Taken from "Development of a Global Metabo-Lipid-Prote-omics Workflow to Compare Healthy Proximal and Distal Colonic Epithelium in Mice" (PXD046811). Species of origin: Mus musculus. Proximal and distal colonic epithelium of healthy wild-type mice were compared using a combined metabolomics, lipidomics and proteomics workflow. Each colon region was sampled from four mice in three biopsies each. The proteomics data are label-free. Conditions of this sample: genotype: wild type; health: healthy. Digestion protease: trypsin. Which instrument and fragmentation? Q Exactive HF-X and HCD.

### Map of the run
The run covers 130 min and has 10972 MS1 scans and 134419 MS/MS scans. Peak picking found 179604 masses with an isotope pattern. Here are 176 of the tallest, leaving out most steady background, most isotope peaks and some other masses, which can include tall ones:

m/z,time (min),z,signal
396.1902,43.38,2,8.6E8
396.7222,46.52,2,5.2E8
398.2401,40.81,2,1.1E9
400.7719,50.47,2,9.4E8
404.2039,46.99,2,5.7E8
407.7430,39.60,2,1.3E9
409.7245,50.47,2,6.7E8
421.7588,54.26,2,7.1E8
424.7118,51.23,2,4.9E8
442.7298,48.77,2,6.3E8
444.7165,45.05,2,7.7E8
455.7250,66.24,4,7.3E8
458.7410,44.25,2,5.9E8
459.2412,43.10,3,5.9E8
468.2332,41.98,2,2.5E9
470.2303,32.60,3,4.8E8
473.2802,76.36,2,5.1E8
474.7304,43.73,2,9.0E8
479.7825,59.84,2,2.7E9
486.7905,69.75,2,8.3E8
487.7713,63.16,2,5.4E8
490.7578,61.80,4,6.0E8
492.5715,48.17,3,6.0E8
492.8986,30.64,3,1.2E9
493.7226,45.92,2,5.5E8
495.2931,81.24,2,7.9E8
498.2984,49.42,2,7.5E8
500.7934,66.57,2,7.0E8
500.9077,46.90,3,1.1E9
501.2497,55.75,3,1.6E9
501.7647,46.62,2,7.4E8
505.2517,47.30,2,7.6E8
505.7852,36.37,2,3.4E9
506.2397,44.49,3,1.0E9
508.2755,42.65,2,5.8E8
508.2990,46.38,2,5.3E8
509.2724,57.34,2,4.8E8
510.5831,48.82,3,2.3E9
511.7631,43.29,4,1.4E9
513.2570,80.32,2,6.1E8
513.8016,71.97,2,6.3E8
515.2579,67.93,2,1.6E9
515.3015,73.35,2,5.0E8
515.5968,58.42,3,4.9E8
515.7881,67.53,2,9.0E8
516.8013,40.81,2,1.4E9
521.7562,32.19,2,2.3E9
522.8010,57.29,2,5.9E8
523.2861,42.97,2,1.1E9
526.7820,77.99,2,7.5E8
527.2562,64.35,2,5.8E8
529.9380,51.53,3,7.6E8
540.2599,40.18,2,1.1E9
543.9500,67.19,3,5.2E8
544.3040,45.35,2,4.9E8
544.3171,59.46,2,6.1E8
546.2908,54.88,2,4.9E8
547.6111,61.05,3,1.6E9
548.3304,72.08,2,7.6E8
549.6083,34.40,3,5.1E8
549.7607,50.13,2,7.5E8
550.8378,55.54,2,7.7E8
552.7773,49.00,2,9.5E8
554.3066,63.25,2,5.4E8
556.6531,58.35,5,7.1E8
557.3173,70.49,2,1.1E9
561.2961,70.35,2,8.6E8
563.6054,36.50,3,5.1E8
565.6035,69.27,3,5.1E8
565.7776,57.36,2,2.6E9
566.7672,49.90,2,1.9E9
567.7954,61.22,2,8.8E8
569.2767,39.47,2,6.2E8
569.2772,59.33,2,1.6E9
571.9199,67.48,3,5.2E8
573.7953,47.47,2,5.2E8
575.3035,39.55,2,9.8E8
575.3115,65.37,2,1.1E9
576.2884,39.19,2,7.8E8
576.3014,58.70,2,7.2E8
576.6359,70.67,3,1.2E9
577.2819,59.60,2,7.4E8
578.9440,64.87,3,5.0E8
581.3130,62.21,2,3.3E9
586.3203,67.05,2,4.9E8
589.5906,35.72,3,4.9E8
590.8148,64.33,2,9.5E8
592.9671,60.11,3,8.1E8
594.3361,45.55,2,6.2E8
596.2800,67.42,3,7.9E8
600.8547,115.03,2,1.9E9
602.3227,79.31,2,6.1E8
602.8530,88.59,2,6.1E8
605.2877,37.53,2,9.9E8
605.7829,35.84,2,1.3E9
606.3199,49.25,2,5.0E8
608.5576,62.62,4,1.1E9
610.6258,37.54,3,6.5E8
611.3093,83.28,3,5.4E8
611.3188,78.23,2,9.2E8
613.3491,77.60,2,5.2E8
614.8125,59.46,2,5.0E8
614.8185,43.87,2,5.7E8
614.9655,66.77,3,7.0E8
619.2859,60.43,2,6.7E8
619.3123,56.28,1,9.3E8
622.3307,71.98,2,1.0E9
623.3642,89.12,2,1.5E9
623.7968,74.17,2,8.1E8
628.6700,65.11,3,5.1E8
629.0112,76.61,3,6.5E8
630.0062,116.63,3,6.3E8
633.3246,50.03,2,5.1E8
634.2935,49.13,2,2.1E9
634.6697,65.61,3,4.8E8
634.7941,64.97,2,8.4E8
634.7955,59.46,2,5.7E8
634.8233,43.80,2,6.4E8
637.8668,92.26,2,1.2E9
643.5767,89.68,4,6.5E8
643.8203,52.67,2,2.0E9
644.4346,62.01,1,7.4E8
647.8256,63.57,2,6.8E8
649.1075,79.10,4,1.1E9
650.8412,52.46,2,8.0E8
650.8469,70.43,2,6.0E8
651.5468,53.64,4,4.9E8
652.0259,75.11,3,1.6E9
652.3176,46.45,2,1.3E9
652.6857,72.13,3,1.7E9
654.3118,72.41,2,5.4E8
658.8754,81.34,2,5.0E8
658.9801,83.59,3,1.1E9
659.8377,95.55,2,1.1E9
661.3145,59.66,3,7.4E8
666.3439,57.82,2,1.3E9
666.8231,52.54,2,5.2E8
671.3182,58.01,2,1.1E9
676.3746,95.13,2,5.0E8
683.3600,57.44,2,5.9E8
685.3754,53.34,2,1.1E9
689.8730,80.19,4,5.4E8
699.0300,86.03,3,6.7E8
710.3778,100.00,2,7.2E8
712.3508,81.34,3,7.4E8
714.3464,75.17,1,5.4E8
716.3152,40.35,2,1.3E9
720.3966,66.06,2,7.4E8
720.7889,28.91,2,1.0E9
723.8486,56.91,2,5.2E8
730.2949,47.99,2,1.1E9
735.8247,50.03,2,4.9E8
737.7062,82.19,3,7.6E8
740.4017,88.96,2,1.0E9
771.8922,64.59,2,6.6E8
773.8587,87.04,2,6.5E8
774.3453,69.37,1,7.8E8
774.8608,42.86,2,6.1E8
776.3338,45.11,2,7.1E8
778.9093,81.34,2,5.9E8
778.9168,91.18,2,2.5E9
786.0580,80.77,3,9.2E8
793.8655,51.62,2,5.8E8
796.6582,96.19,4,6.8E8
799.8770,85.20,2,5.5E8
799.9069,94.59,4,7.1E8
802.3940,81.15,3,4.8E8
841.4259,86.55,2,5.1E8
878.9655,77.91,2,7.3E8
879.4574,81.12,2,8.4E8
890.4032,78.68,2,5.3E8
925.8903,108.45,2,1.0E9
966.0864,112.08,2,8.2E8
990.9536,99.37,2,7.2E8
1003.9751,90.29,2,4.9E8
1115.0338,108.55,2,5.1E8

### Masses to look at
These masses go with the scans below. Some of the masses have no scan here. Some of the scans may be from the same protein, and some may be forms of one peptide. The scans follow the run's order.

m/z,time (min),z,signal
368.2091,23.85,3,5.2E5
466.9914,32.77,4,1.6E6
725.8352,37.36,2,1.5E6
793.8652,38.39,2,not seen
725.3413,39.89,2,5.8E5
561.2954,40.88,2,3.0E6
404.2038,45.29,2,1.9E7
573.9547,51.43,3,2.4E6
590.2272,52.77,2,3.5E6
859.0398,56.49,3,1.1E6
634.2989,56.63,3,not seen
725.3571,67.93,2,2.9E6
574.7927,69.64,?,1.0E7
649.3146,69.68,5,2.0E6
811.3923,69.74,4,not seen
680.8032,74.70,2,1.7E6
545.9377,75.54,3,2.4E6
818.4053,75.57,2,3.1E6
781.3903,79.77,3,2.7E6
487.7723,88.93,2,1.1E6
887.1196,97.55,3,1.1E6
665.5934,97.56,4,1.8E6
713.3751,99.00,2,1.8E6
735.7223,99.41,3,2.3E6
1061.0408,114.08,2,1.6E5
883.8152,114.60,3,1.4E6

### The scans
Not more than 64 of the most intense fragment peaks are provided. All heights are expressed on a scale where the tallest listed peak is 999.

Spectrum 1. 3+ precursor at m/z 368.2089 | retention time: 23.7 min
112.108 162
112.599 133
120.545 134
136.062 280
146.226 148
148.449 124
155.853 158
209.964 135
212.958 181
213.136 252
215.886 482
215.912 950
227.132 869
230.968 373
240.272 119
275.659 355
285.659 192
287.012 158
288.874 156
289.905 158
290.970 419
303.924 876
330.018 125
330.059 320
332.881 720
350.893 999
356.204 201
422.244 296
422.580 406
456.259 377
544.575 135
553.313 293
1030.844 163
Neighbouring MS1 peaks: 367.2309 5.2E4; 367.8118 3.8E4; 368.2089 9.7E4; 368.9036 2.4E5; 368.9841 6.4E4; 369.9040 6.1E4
Sequences that fit:
#1 GR(me)GAPPPPPSR (prob. 35%)
#2 something unlisted (prob. 65%)
Source protein: Actin nucleation-promoting factor WASL (Wasl, Q91YD9), if the peptide is right
Fragment annotation:
227.132,b5^2
275.659,b6^2
356.204,b4
456.259,y4
553.313,y5

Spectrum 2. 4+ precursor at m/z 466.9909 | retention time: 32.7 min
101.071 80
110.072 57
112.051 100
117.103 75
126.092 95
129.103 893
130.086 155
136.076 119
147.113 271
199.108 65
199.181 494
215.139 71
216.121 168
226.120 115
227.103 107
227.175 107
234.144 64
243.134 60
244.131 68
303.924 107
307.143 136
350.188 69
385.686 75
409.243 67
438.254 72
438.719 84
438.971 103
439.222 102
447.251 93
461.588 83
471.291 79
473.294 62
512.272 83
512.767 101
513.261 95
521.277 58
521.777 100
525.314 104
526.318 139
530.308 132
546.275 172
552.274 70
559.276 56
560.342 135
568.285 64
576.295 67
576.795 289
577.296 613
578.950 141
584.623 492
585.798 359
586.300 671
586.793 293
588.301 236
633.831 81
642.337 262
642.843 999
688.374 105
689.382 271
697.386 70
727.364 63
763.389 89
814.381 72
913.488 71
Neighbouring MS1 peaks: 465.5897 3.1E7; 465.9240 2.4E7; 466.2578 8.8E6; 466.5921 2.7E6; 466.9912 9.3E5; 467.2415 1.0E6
Sequences that fit:
#1 LPEDHSLQQTKPEQSK (prob. 90%)
Source protein: Synaptotagmin-like protein 2 (Sytl2, Q99N50)
Fragment annotation:
101.071,imm(Q)
110.072,imm(H)
129.103,y1-18
130.086,y1-17
147.113,y1
234.144,y2
350.188,y6-17^2
438.719,y15^4
438.971,y15^4+i
439.222,y15^4+2i
552.274,y14^3
584.623,y15^3
588.301,y5
763.389,y13^2

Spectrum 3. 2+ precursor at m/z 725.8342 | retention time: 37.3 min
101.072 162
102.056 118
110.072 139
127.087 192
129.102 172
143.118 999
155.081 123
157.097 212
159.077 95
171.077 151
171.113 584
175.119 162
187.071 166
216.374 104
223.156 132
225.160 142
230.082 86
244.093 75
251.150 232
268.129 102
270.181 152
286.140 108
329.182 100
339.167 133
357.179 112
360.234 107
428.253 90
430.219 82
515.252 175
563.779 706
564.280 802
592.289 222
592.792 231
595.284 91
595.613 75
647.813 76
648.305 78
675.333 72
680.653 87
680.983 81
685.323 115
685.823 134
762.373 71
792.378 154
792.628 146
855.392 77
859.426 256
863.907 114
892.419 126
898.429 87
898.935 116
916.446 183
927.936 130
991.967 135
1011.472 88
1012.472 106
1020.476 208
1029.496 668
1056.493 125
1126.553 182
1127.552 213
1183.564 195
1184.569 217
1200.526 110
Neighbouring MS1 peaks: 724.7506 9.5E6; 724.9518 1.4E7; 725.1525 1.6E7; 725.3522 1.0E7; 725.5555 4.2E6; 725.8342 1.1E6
Sequences that fit:
#1 HLQQTYEASMDK (prob. 60%)
#2 something unlisted (prob. 40%)
Source protein: Myocardial zonula adherens protein (Myzap, Q3UIJ9), if the peptide is right
Fragment annotation:
101.072,imm(Q)
102.056,imm(E)
110.072,imm(H)
129.102,y1-18
223.156,a2
251.150,b2
648.305,y11-18^2
1200.526,y10

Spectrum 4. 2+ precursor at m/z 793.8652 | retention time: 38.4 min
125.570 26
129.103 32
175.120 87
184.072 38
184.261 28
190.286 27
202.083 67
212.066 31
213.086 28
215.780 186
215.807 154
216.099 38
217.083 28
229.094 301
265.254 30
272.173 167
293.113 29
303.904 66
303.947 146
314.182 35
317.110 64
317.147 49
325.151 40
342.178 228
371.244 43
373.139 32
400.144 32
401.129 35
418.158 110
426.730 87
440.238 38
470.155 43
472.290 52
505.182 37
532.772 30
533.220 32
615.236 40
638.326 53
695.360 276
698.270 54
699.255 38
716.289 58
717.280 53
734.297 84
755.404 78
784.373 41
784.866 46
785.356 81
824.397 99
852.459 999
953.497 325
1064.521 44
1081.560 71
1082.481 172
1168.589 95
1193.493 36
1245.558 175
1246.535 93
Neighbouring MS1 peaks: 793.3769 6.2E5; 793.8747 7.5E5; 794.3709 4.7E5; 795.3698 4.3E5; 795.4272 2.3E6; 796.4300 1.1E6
Sequences that fit:
#1 NNLYEEEPSAQHR (prob. 99%)
Source protein: Kallikrein 1-related peptidase b9 (Klk1b9, P15949)
Fragment annotation:
175.120,y1
212.066,b2-17
229.094,b2
314.182,a3
325.151,b3-17
342.178,b3
440.238,y3
695.360,y6
784.866,prec-18^2
785.356,prec-17^2
824.397,y7
1082.481,y9
1245.558,y10
Looks chimeric with: SNDTSQTPPGETVPR (2+, m/z 793.38): b2 202.083, y2 272.173, b3 317.110, y3 371.244, b4 418.158, y4 472.290, b7 734.297, y7 755.404, y8 852.459, y10 1081.560

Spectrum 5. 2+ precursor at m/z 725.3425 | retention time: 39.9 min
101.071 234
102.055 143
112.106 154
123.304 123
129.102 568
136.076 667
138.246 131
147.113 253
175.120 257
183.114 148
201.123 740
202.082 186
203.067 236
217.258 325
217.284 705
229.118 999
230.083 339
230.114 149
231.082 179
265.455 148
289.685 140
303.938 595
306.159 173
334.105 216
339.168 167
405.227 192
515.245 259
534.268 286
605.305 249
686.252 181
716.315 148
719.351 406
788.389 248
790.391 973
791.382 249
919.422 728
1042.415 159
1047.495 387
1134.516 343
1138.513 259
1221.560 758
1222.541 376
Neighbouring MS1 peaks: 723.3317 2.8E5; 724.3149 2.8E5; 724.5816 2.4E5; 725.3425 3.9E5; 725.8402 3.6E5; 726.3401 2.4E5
Sequences that fit:
#1 VESSQEANAEVMR (prob. 90%)
Source protein: Myocardial zonula adherens protein (Myzap, Q3UIJ9)
Fragment annotation:
101.071,imm(Q)
102.055,imm(E)
175.120,y1
201.123,a2
229.118,b2
306.159,y2
405.227,y3
515.245,y9-18^2
534.268,y4
605.305,y5
719.351,y6
790.391,y7
919.422,y8
1047.495,y9
1134.516,y10
1221.560,y11

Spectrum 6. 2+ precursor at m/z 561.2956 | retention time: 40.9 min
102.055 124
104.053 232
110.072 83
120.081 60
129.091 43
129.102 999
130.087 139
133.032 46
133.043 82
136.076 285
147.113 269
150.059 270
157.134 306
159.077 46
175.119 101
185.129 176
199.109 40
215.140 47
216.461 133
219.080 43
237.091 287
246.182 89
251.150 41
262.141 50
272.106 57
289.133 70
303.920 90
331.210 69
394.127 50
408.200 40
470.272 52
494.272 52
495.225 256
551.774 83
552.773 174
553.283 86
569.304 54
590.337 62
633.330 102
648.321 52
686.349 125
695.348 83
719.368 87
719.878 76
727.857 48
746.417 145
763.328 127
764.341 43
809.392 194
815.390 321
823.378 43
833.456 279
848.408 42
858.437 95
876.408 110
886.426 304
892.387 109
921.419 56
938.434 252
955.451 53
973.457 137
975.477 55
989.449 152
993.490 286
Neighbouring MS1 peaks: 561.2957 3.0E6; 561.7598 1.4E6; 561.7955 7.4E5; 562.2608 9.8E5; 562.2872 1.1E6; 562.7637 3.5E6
Sequences that fit:
#1 KC(cam)SGVAC(cam)LVK (prob. 99%)
Source protein: Actin nucleation-promoting factor WASL (Wasl, Q91YD9)
Fragment annotation:
129.102,y1-18
130.087,y1-17
133.043,imm(C(cam))
147.113,y1
246.182,y2
272.106,b2-17
289.133,b2
590.337,y5
746.417,y7
763.328,b7
833.456,y8
848.408,a8
876.408,b8
975.477,b9
993.490,y9
Looks chimeric with: RLAESEEASM (2+, m/z 561.76): y1 150.059, y2 237.091, b4 470.272, b6 686.349, b7 815.390, b8 886.426, b9 973.457

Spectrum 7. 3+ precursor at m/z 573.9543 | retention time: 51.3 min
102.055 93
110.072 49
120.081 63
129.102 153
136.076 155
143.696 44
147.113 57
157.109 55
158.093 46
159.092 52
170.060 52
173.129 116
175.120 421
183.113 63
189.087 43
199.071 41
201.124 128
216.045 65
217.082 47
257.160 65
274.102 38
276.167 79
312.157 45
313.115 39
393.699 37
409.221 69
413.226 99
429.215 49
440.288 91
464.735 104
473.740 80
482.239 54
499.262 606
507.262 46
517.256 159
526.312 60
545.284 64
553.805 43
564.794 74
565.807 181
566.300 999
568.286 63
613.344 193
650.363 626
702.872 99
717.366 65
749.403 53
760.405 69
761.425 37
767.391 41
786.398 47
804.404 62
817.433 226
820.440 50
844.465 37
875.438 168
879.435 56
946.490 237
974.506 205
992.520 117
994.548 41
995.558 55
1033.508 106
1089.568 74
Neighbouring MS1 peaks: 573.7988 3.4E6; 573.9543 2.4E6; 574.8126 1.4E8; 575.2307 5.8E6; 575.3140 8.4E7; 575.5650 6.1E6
Sequences that fit:
#1 HLQQTYEASMDKLR (prob. 90%)
Source protein: Myocardial zonula adherens protein (Myzap, Q3UIJ9)
Fragment annotation:
102.055,imm(E)
110.072,imm(H)
136.076,imm(Y)
157.109,y1-18
158.093,y1-17
175.120,y1
257.160,y4-18^2
507.262,b4
568.286,prec-17^3
749.403,y6
820.440,y7
Looks chimeric with: LSEGFSIHTR (2+, m/z 573.80): b2 201.124, y2 276.167, y3 413.226, y4 526.312, y5 613.344, y6 760.405, y7 817.433, y9 1033.508

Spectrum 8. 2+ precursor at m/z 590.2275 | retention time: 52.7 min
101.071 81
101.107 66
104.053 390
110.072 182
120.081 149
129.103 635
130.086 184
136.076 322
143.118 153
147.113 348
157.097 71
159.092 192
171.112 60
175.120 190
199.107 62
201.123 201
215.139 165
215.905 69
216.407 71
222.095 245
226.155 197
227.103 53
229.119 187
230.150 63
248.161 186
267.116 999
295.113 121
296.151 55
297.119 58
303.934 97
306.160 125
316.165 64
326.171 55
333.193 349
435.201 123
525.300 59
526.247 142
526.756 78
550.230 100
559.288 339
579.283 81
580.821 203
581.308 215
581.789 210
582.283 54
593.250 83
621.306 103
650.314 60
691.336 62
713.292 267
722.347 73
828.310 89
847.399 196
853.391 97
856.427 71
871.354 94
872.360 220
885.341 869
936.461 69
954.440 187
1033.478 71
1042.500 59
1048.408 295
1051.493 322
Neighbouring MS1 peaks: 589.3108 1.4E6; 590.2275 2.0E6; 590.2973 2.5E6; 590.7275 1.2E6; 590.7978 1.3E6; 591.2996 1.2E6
Sequences that fit:
#1 MYGDYDEMR (prob. 99%)
Source protein: Myocardial zonula adherens protein (Myzap, Q3UIJ9)
Fragment annotation:
104.053,imm(M)
136.076,imm(Y)
175.120,y1
267.116,a2
295.113,b2
306.160,y2
435.201,y3
550.230,y4
713.292,y5
828.310,y6
885.341,y7
1048.408,y8
Looks chimeric with: KPTMYPEWK (2+, m/z 590.30): y1 147.113, b2 226.155, y2 333.193, y4 559.288, b5 621.306, y5 722.347, b7 847.399, y6 853.391, y7 954.440, b8 1033.478, y8 1051.493

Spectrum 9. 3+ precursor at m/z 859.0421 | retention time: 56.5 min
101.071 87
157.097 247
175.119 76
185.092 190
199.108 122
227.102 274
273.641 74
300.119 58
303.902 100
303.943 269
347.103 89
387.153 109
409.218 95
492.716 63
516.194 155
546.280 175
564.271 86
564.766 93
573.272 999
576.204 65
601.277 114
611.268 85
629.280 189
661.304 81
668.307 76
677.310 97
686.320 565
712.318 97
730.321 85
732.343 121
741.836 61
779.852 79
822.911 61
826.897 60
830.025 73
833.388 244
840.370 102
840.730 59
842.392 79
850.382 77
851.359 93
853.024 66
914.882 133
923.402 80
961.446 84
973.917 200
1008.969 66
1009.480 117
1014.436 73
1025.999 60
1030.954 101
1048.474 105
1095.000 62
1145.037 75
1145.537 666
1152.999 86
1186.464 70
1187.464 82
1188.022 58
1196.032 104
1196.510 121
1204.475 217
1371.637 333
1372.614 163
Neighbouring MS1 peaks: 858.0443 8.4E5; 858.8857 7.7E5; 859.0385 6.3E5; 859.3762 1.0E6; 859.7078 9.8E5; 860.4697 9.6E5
Sequences that fit:
#1 SPSDELTQC(cam)GEPEPSQTADHSFR (prob. 99%)
Source protein: Synaptotagmin-like protein 2 (Sytl2, Q99N50)
Fragment annotation:
101.071,imm(Q)
157.097,a2
175.119,y1
185.092,b2
199.108,internal EP-28
227.102,internal EP
273.641,y4^2
300.119,internal PSD
347.103,internal C(cam)GE
387.153,b4
409.218,y3
516.194,b5
546.280,y4
564.271,y10-18^2
564.766,y10-17^2
573.272,y10^2
611.268,b6-18
629.280,b6
661.304,y5
677.310,y12-18^2
686.320,y12^2
712.318,b7-18
730.321,b7
732.343,y6
741.836,y13-18^2
830.025,y22^3
833.388,y7
840.370,b8-18
853.024,prec-18^3
914.882,y16-17^2
923.402,y16^2
961.446,y8
973.917,y17^2
1048.474,y9
1095.000,y19^2
1145.537,y10
1186.464,b11-18
1187.464,b11-17
1196.032,y21^2
1204.475,b11
1371.637,y12

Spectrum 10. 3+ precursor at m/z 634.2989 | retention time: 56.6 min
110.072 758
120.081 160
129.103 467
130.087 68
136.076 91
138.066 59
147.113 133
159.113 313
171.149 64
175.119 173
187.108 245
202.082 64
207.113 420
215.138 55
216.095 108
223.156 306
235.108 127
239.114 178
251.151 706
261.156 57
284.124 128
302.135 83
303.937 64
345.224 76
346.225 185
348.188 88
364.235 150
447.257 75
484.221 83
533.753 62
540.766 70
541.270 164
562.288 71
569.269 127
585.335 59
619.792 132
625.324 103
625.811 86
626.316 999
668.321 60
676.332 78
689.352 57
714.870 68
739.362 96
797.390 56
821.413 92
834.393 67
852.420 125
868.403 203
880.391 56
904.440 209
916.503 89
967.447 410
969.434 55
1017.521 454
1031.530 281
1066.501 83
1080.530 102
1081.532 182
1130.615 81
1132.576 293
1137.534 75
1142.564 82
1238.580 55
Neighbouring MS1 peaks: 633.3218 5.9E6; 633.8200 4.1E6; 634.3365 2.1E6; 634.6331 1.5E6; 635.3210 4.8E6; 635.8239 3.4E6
Sequences that fit:
#1 SFNSNLTAVSSSHYGSSR (prob. 99%)
Source protein: Isoform 2 of Erbin (Erbin, Q80TH2-2)
Fragment annotation:
110.072,imm(H)
120.081,imm(F)
136.076,imm(Y)
175.119,y1
207.113,a2
235.108,b2
484.221,y9^2
533.753,y10^2
569.269,y5
619.792,y12^2
676.332,y13^2
880.391,y8
1066.501,y10
1137.534,y11
1238.580,y12

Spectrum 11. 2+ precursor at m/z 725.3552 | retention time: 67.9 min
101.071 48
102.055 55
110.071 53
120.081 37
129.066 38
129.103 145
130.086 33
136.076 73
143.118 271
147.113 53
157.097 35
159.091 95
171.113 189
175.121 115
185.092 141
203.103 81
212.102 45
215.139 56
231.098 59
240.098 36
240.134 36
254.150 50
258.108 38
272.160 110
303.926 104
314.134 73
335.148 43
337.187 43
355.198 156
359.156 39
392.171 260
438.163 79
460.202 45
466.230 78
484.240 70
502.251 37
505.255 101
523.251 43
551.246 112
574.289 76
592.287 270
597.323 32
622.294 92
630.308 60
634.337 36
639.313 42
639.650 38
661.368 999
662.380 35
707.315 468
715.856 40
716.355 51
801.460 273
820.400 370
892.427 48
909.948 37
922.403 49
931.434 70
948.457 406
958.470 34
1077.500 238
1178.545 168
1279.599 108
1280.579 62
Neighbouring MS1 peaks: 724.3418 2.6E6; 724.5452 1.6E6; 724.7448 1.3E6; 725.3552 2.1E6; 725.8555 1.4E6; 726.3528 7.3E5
Sequences that fit:
#1 GITTEQLDSLGC(cam)R (prob. 99%)
Source protein: Queuine tRNA-ribosyltransferase catalytic subunit 1 (Qtrt1, Q9JMA2)
Fragment annotation:
101.071,imm(Q)
102.055,imm(E)
143.118,a2
171.113,b2
175.121,y1
185.092,internal TT-18
203.103,internal TT
215.139,internal IT
231.098,internal TE
240.098,internal EQ-18
254.150,b3-18
258.108,internal EQ
272.160,b3
335.148,y2
355.198,b4-18
359.156,internal TEQ
392.171,y3
460.202,internal TTEQ
484.240,b5-18
502.251,b5
505.255,y4
592.287,y5
630.308,b6
707.315,y6
716.355,prec-18^2
820.400,y7
931.434,y8-17
948.457,y8
1077.500,y9
1178.545,y10
1279.599,y11

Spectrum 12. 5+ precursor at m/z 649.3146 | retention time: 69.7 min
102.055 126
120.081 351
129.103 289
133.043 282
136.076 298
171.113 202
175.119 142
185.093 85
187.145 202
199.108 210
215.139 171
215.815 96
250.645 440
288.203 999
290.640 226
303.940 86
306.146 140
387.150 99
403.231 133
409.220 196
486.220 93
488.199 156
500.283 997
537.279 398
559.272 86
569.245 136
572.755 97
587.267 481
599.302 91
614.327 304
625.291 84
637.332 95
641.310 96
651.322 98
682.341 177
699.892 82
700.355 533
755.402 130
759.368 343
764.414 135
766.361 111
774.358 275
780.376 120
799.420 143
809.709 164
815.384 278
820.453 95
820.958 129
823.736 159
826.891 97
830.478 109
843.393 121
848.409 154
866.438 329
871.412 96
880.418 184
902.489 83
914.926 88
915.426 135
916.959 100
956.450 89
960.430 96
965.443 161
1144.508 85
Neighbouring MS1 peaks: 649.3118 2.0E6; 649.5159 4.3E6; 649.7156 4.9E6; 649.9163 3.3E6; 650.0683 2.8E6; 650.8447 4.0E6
Sequences that fit:
#1 TPSSDVLVFDYTKHPAKPDPSGEC(cam)NPDLR (prob. 99%)
Source protein: Histone-binding protein RBBP7 (Rbbp7, Q60973)
Fragment annotation:
102.055,imm(E)
120.081,imm(F)
133.043,imm(C(cam))
136.076,imm(Y)
171.113,a2
175.119,y1
185.093,internal PS
199.108,b2
250.645,y4^2
288.203,y2
387.150,internal PSSD
403.231,y3
486.220,internal PSSDV
488.199,b5
500.283,y4
559.272,a6
572.755,y10^2
587.267,b6
599.302,internal PSSDVL
614.327,y5
682.341,b7-18
700.355,b7
766.361,y20^3
774.358,y6
799.420,b8
815.384,y21^3
823.736,b23^3
826.891,y15^2
848.409,y22^3
960.430,y8
1144.508,y10

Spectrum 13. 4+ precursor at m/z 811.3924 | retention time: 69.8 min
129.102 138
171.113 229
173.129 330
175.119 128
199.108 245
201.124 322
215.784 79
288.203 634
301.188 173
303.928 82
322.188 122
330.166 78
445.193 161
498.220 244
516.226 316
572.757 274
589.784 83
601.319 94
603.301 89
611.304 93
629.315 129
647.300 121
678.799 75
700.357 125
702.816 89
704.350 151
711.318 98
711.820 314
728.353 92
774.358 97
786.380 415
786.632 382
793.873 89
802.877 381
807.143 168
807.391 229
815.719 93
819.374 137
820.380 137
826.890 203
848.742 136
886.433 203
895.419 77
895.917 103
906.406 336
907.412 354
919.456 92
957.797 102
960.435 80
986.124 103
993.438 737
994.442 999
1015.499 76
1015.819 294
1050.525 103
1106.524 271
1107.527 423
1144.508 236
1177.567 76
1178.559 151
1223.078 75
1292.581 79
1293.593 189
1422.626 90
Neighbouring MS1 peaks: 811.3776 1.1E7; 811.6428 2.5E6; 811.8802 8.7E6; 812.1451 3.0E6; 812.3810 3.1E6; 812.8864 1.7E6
Same neutral mass as scan 12, at another charge and at about the same time. Shared peaks include scan 12's b2, b7, y1, y2, y6, y10, y10^2 and y15^2.
Sequences that fit:
#1 TPSSDVLVFDYTKHPAKPDPSGEC(cam)NPDLR (prob. 90%)
Source protein: Histone-binding protein RBBP7 (Rbbp7, Q60973)
Fragment annotation:
171.113,a2
175.119,y1
199.108,b2
288.203,y2
572.757,y10^2
678.799,y12^2
700.357,b7
774.358,y6
807.143,prec-17^4
807.391,prec-17^4+i
826.890,y15^2
895.419,y16^2
895.917,y16^2+i
1144.508,y10
Looks chimeric with: SLEDALSSDTSGHFR (2+, m/z 811.38): b2 201.124, y2 322.188, b3 330.166, b4 445.193, y5 603.301, b6 629.315, y6 704.350, y7 819.374, y8 906.406, y9 993.438, y10 1106.524, y11 1177.567, y12 1292.581

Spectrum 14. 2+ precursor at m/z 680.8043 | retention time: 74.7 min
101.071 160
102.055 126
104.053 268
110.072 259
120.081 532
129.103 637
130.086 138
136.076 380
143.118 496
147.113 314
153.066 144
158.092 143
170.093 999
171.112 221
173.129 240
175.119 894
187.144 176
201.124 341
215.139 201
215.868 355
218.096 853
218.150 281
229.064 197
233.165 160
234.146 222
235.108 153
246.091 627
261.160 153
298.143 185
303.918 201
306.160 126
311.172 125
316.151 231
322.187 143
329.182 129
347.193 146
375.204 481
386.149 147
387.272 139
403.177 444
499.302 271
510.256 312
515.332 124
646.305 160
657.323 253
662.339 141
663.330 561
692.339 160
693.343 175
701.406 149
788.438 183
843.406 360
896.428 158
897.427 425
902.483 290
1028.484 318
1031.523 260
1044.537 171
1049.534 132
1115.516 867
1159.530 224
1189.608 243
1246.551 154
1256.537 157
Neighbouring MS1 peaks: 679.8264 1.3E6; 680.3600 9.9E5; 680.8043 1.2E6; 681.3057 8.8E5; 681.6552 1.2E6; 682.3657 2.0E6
Sequences that fit:
#1 NMSGQWFYEAK (prob. 99%)
Source protein: Synaptotagmin-like protein 2 (Sytl2, Q99N50)
Fragment annotation:
101.071,imm(Q)
102.055,imm(E)
104.053,imm(M)
120.081,imm(F)
129.103,y1-18
130.086,y1-17
136.076,imm(Y)
147.113,y1
201.124,y2-17
218.096,a2
218.150,y2
229.064,b2-17
246.091,b2
329.182,y3-18
347.193,y3
510.256,y4
657.323,y5
843.406,y6
1028.484,y8
1115.516,y9
1246.551,y10
Looks chimeric with: GISAENSWQIVR (2+, m/z 680.36): b2 171.112, y1 175.119, y3 387.272, y4 515.332, y5 701.406, y6 788.438, y7 902.483, y8 1031.523

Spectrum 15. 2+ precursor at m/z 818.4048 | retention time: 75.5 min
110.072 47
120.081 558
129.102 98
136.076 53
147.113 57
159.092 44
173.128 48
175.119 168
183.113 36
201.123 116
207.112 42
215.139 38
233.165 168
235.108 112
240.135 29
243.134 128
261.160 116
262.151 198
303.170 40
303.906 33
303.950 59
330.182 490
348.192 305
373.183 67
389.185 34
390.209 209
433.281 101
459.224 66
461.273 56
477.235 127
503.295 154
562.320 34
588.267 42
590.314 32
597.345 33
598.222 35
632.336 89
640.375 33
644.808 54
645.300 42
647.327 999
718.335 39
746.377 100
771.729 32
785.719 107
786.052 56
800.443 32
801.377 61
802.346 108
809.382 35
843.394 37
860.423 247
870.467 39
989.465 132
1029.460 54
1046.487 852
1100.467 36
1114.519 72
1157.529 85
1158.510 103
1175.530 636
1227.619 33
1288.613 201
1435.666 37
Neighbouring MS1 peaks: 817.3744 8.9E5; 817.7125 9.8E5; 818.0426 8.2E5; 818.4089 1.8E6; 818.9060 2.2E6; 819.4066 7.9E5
Sequences that fit:
#1 ISFLEGENNELQSR (prob. 99%)
Source protein: Myocardial zonula adherens protein (Myzap, Q3UIJ9)
Fragment annotation:
120.081,imm(F)
173.128,a2
175.119,y1
183.113,b2-18
201.123,b2
207.112,internal SF-28
215.139,internal LE-28
233.165,internal FL-28
235.108,internal SF
243.134,internal LE
261.160,internal FL
262.151,y2
330.182,b3-18
348.192,b3
373.183,y3-17
390.209,y3
433.281,a4
461.273,b4
477.235,internal SFLE
503.295,y4
562.320,a5
588.267,y10^2
590.314,b5
632.336,y5
644.808,y11^2
746.377,y6
843.394,y7-17
860.423,y7
989.465,y8
1029.460,y9-17
1046.487,y9
1157.529,y10-18
1158.510,y10-17
1175.530,y10
1288.613,y11

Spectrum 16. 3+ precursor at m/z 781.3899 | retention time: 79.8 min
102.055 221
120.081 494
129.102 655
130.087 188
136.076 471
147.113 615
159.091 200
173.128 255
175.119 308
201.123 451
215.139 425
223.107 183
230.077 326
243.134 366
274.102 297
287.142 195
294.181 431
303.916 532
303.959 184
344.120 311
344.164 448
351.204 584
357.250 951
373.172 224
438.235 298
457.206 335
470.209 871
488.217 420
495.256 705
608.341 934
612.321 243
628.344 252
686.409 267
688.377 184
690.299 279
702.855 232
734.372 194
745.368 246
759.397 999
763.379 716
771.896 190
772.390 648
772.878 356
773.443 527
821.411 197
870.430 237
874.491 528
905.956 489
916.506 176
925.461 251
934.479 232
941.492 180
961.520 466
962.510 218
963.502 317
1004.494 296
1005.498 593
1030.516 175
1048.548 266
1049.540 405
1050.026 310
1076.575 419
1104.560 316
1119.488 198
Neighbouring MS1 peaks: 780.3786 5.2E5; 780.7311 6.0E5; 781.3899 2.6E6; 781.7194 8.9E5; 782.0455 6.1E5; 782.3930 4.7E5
Sequences that fit:
#1 ISEKEFSLEDDSSTSSLEPLK picked at isotope +1 (prob. 90%)
Source protein: Synaptotagmin-like protein 2 (Sytl2, Q99N50)
Fragment annotation:
102.055,imm(E)
120.081,imm(F)
129.102,y1-18
130.087,y1-17
147.113,y1
173.128,a2
201.123,b2
357.250,y3
686.409,y6
734.372,b6
773.443,y7
821.411,b7
874.491,y8
934.479,b8
961.520,y9
1048.548,y10

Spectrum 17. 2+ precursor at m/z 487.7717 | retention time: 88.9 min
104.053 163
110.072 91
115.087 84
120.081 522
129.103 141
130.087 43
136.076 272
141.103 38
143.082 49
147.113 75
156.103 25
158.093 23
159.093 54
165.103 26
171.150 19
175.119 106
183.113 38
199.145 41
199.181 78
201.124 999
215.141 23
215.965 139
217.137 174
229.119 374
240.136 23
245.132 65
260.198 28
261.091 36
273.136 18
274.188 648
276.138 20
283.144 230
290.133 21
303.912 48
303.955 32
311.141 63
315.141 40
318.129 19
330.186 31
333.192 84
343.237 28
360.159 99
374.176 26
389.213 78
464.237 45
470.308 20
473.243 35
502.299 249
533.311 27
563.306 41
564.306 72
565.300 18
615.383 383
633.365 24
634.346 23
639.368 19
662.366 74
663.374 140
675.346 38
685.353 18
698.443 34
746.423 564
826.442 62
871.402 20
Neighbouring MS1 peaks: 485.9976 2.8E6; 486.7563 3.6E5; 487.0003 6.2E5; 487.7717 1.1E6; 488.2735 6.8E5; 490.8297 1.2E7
Sequences that fit:
#1 DIMLIDVR (prob. 99%)
Source protein: Thiosulfate sulfurtransferase/rhodanese-like domain-containing protein 3 (Tstd3, Q9D0B5)
Fragment annotation:
104.053,imm(M)
158.093,y1-17
175.119,y1
201.124,a2
217.137,internal IM-28
229.119,b2
245.132,internal IM
274.188,y2
360.159,b3
389.213,y3
473.243,b4
502.299,y4
615.383,y5
746.423,y6

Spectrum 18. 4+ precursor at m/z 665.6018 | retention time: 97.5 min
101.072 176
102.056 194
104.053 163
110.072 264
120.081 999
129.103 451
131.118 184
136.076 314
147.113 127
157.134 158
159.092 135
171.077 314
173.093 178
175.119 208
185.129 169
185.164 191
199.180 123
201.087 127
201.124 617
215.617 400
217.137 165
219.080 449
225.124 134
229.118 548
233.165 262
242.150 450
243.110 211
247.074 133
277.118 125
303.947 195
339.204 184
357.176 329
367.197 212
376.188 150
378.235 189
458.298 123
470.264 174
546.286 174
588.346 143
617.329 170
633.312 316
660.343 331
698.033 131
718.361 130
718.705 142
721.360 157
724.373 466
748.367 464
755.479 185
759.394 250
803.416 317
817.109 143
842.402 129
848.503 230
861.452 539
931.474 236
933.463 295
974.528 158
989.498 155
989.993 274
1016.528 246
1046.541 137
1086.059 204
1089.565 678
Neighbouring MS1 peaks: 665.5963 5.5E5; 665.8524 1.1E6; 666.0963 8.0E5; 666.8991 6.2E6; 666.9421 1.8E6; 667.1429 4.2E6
Sequences that fit:
#1 VEFLPVNWHSPLHSTGVDIDLQR (prob. 90%)
Source protein: Triacylglycerol hydrolase DDHD2 (Ddhd2, Q80Y98)
Fragment annotation:
101.072,imm(Q)
102.056,imm(E)
110.072,imm(H)
120.081,imm(F)
159.092,imm(W)
175.119,y1
201.124,a2
229.118,b2
357.176,internal DLQ
376.188,b3
470.264,internal IDLQ
724.373,y19^3
759.394,y6
1016.528,y9
1086.059,y19^2

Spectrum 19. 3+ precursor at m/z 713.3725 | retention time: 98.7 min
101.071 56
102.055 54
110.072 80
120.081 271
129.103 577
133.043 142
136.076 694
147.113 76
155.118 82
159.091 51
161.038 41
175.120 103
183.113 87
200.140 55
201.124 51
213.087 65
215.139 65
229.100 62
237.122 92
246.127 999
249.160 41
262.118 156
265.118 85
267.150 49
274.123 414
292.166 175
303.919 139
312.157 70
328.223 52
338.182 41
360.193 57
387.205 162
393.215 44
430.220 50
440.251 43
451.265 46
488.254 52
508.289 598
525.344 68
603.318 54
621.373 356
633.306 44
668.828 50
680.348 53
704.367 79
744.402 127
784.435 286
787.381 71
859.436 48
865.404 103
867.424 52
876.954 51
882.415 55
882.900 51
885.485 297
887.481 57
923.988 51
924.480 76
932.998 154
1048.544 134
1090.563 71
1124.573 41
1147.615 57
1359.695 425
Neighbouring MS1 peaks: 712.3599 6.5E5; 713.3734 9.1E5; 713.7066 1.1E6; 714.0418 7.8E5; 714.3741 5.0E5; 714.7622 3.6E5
Sequences that fit:
#1 C(cam)LLTYKPDVYTYLGIYR (prob. 99%)
Source protein: UPF0696 protein C11orf68 homolog (Bles03, Q8VD62)
Fragment annotation:
133.043,a1
136.076,imm(Y)
175.120,y1
213.087,internal PD
215.139,internal LT
237.122,internal TY-28
246.127,a2
265.118,internal TY
274.123,b2
292.166,internal YK
312.157,internal PDV
328.223,internal LLT
338.182,y2
387.205,b3
393.215,internal TYK
430.220,b7-17^2
440.251,internal KPDV
451.265,y3
488.254,b4
508.289,y4
621.373,y5
633.306,b5-18
668.828,b11-18^2
680.348,y11^2
744.402,y12^2
784.435,y6
859.436,b7-17
885.485,y7
923.988,y15-18^2
924.480,y15-17^2
932.998,y15^2
1048.544,y8
1090.563,b9
1147.615,y9
1359.695,y11

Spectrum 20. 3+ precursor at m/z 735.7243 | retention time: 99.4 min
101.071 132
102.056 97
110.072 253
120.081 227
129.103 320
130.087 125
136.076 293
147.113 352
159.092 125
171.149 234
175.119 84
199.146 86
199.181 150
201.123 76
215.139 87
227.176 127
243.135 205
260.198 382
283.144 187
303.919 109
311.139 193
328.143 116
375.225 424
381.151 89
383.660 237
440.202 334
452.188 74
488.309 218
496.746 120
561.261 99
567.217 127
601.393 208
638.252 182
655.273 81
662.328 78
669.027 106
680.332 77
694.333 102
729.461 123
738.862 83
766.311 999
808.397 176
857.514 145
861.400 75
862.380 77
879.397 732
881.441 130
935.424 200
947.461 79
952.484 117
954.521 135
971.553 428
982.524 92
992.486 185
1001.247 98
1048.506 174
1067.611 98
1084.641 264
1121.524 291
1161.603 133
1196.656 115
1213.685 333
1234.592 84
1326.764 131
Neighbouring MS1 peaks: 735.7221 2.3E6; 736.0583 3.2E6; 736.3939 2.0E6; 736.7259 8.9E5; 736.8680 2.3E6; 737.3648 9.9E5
Sequences that fit:
#1 GGHEADAQILELNQQLLDLK (prob. 99%)
Source protein: Microtubule-associated protein RP/EB family member 3 (Mapre3, Q6PER3)
Fragment annotation:
101.071,imm(Q)
102.056,imm(E)
110.072,imm(H)
129.103,y1-18
130.087,y1-17
147.113,y1
199.181,internal IL-28
215.139,internal LE-28
227.176,internal IL
243.135,internal LE
260.198,y2
375.225,y3
381.151,b4
383.660,b8^2
440.202,b9^2
452.188,b5
488.309,y4
496.746,b10^2
561.261,b11^2
567.217,b6
601.393,y5
638.252,b7
729.461,y6
738.862,b14^2
766.311,b8
857.514,y7
862.380,b9-17
879.397,b9
954.521,y8-17
971.553,y8
992.486,b10
1067.611,y9-17
1084.641,y9
1121.524,b11
1196.656,y10-17
1213.685,y10
1234.592,b12
1326.764,y11

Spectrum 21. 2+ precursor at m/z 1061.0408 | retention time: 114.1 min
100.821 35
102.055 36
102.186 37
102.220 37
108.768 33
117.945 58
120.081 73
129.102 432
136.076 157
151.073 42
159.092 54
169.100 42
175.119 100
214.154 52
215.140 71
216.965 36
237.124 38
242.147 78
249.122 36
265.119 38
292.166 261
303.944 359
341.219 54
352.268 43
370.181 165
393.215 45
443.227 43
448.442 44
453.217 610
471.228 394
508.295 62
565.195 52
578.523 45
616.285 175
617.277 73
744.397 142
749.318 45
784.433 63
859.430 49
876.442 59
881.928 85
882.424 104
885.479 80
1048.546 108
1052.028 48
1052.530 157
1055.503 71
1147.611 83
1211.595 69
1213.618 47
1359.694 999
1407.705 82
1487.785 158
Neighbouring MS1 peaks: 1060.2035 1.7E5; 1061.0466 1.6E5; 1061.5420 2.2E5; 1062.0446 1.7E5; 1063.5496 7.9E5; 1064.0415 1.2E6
Compared with scan 19, the neutral mass is about 17.03 Da lighter. The peaks in common include that scan's y1, y4, y6, y7, y8, y9, y11 and y12^2. Shifted by that mass: scan 19's b3 to 370.181, b4 to 471.228.
Sequences that fit:
#1 C(pyrocam)LLTYKPDVYTYLGIYR (prob. 70%)
#2 something unlisted (prob. 30%)
Source protein: UPF0696 protein C11orf68 homolog (Bles03, Q8VD62), if the peptide is right
Fragment annotation:
136.076,imm(Y)
175.119,y1
215.140,internal LT
237.124,internal TY-28
265.119,internal TY
292.166,internal YK
370.181,b3
393.215,internal TYK
453.217,b4-18
471.228,b4
508.295,y4
616.285,b5-18
744.397,y12^2
784.433,y6
859.430,b7
876.442,y14^2
885.479,y7
1048.546,y8
1052.028,prec-18^2
1052.530,prec-17^2
1147.611,y9
1359.694,y11
1487.785,y12

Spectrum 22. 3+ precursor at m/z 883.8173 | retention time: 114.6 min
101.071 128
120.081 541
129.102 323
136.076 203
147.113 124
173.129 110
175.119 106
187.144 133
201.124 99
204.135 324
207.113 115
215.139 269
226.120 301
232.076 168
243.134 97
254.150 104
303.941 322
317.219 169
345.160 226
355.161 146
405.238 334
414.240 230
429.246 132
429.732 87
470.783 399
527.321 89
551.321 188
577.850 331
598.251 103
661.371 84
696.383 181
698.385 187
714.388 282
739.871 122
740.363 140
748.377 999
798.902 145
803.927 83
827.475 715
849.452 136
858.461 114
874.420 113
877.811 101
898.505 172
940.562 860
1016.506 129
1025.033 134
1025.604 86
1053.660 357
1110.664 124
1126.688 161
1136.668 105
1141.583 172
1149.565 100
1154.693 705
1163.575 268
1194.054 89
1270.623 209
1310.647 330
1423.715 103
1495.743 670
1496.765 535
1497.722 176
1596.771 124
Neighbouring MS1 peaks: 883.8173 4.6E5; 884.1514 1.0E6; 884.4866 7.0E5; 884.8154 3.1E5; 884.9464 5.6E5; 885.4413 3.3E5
Sequences that fit:
#1 RVTNVGSLLLTPQENESLFSFLGK (prob. 99%)
Source protein: Actin nucleation-promoting factor WASL (Wasl, Q91YD9)
Fragment annotation:
101.071,imm(Q)
120.081,imm(F)
129.102,y1-18
147.113,y1
173.129,internal VT-28
187.144,internal LT-28
201.124,internal VT
204.135,y2
215.139,internal LT
226.120,internal PQ
317.219,y3
355.161,internal PQE
405.238,b8-18^2
414.240,b8^2
470.783,b9^2
527.321,b10^2
551.321,y5
577.850,b11^2
598.251,internal PQENE
696.383,b7-18
698.385,y6
714.388,b7
739.871,y13-17^2
748.377,y13^2
798.902,y14^2
827.475,b8
877.811,prec-18^3
898.505,y8
940.562,b9
1136.668,b11-18
1141.583,y10
1154.693,b11
1270.623,y11
1495.743,y13
Looks chimeric with: AC(cam)LIFFDEIDAIGGAR (2+, m/z 884.44): y1 175.119, b2 232.076, b3 345.160, y10 1016.506, y11 1163.575, y12 1310.647

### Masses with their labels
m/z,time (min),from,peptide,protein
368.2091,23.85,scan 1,GR(me)GAPPPPPSR (only a guess),"Wasl, if the peptide is right"
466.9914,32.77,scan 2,LPEDHSLQQTKPEQSK,Sytl2
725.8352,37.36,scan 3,HLQQTYEASMDK (uncertain),"Myzap, if the peptide is right"
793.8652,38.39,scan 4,NNLYEEEPSAQHR,Klk1b9
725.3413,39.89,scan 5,VESSQEANAEVMR,Myzap
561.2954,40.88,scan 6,KC(cam)SGVAC(cam)LVK,Wasl
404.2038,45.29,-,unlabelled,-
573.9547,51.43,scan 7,HLQQTYEASMDKLR,Myzap
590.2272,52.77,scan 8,MYGDYDEMR,Myzap
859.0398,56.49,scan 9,SPSDELTQC(cam)GEPEPSQTADHSFR,Sytl2
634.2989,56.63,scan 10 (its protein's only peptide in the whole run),SFNSNLTAVSSSHYGSSR,Erbin (rests on one peptide)
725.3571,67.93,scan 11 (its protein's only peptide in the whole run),GITTEQLDSLGC(cam)R,Qtrt1 (rests on one peptide)
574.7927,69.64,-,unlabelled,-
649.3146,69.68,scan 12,TPSSDVLVFDYTKHPAKPDPSGEC(cam)NPDLR,Rbbp7
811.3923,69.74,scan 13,TPSSDVLVFDYTKHPAKPDPSGEC(cam)NPDLR,Rbbp7
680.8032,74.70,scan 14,NMSGQWFYEAK,Sytl2
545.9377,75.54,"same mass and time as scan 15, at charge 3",ISFLEGENNELQSR,Myzap
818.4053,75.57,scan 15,ISFLEGENNELQSR,Myzap
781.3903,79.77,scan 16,ISEKEFSLEDDSSTSSLEPLK picked at isotope +1,Sytl2
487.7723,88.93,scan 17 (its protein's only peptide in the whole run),DIMLIDVR,Tstd3 (rests on one peptide)
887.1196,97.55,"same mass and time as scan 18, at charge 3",VEFLPVNWHSPLHSTGVDIDLQR,Ddhd2
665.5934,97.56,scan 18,VEFLPVNWHSPLHSTGVDIDLQR,Ddhd2
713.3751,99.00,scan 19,C(cam)LLTYKPDVYTYLGIYR,Bles03
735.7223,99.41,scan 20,GGHEADAQILELNQQLLDLK,Mapre3
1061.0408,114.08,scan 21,C(pyrocam)LLTYKPDVYTYLGIYR (uncertain),"Bles03, if the peptide is right"
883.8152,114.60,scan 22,RVTNVGSLLLTPQENESLFSFLGK,Wasl

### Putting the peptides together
- Scans 2, 9, 14 and 16: 4 peptides of Synaptotagmin-like protein 2 (Sytl2, Q99N50). These scans cover residues 48-58, 167-182, 311-331 and 460-482 of its 950 residues.
- Scans 5, 7, 8 and 15: 4 peptides of Myocardial zonula adherens protein (Myzap, Q3UIJ9). These scans cover residues 118-126, 194-207, 227-239 and 395-408 of its 466 residues. Scan 3 may belong here too.
- Scans 6 and 22: 2 peptides of Actin nucleation-promoting factor WASL (Wasl, Q91YD9). These scans cover residues 10-33 and 57-66 of its 501 residues. Scan 1 may belong here too.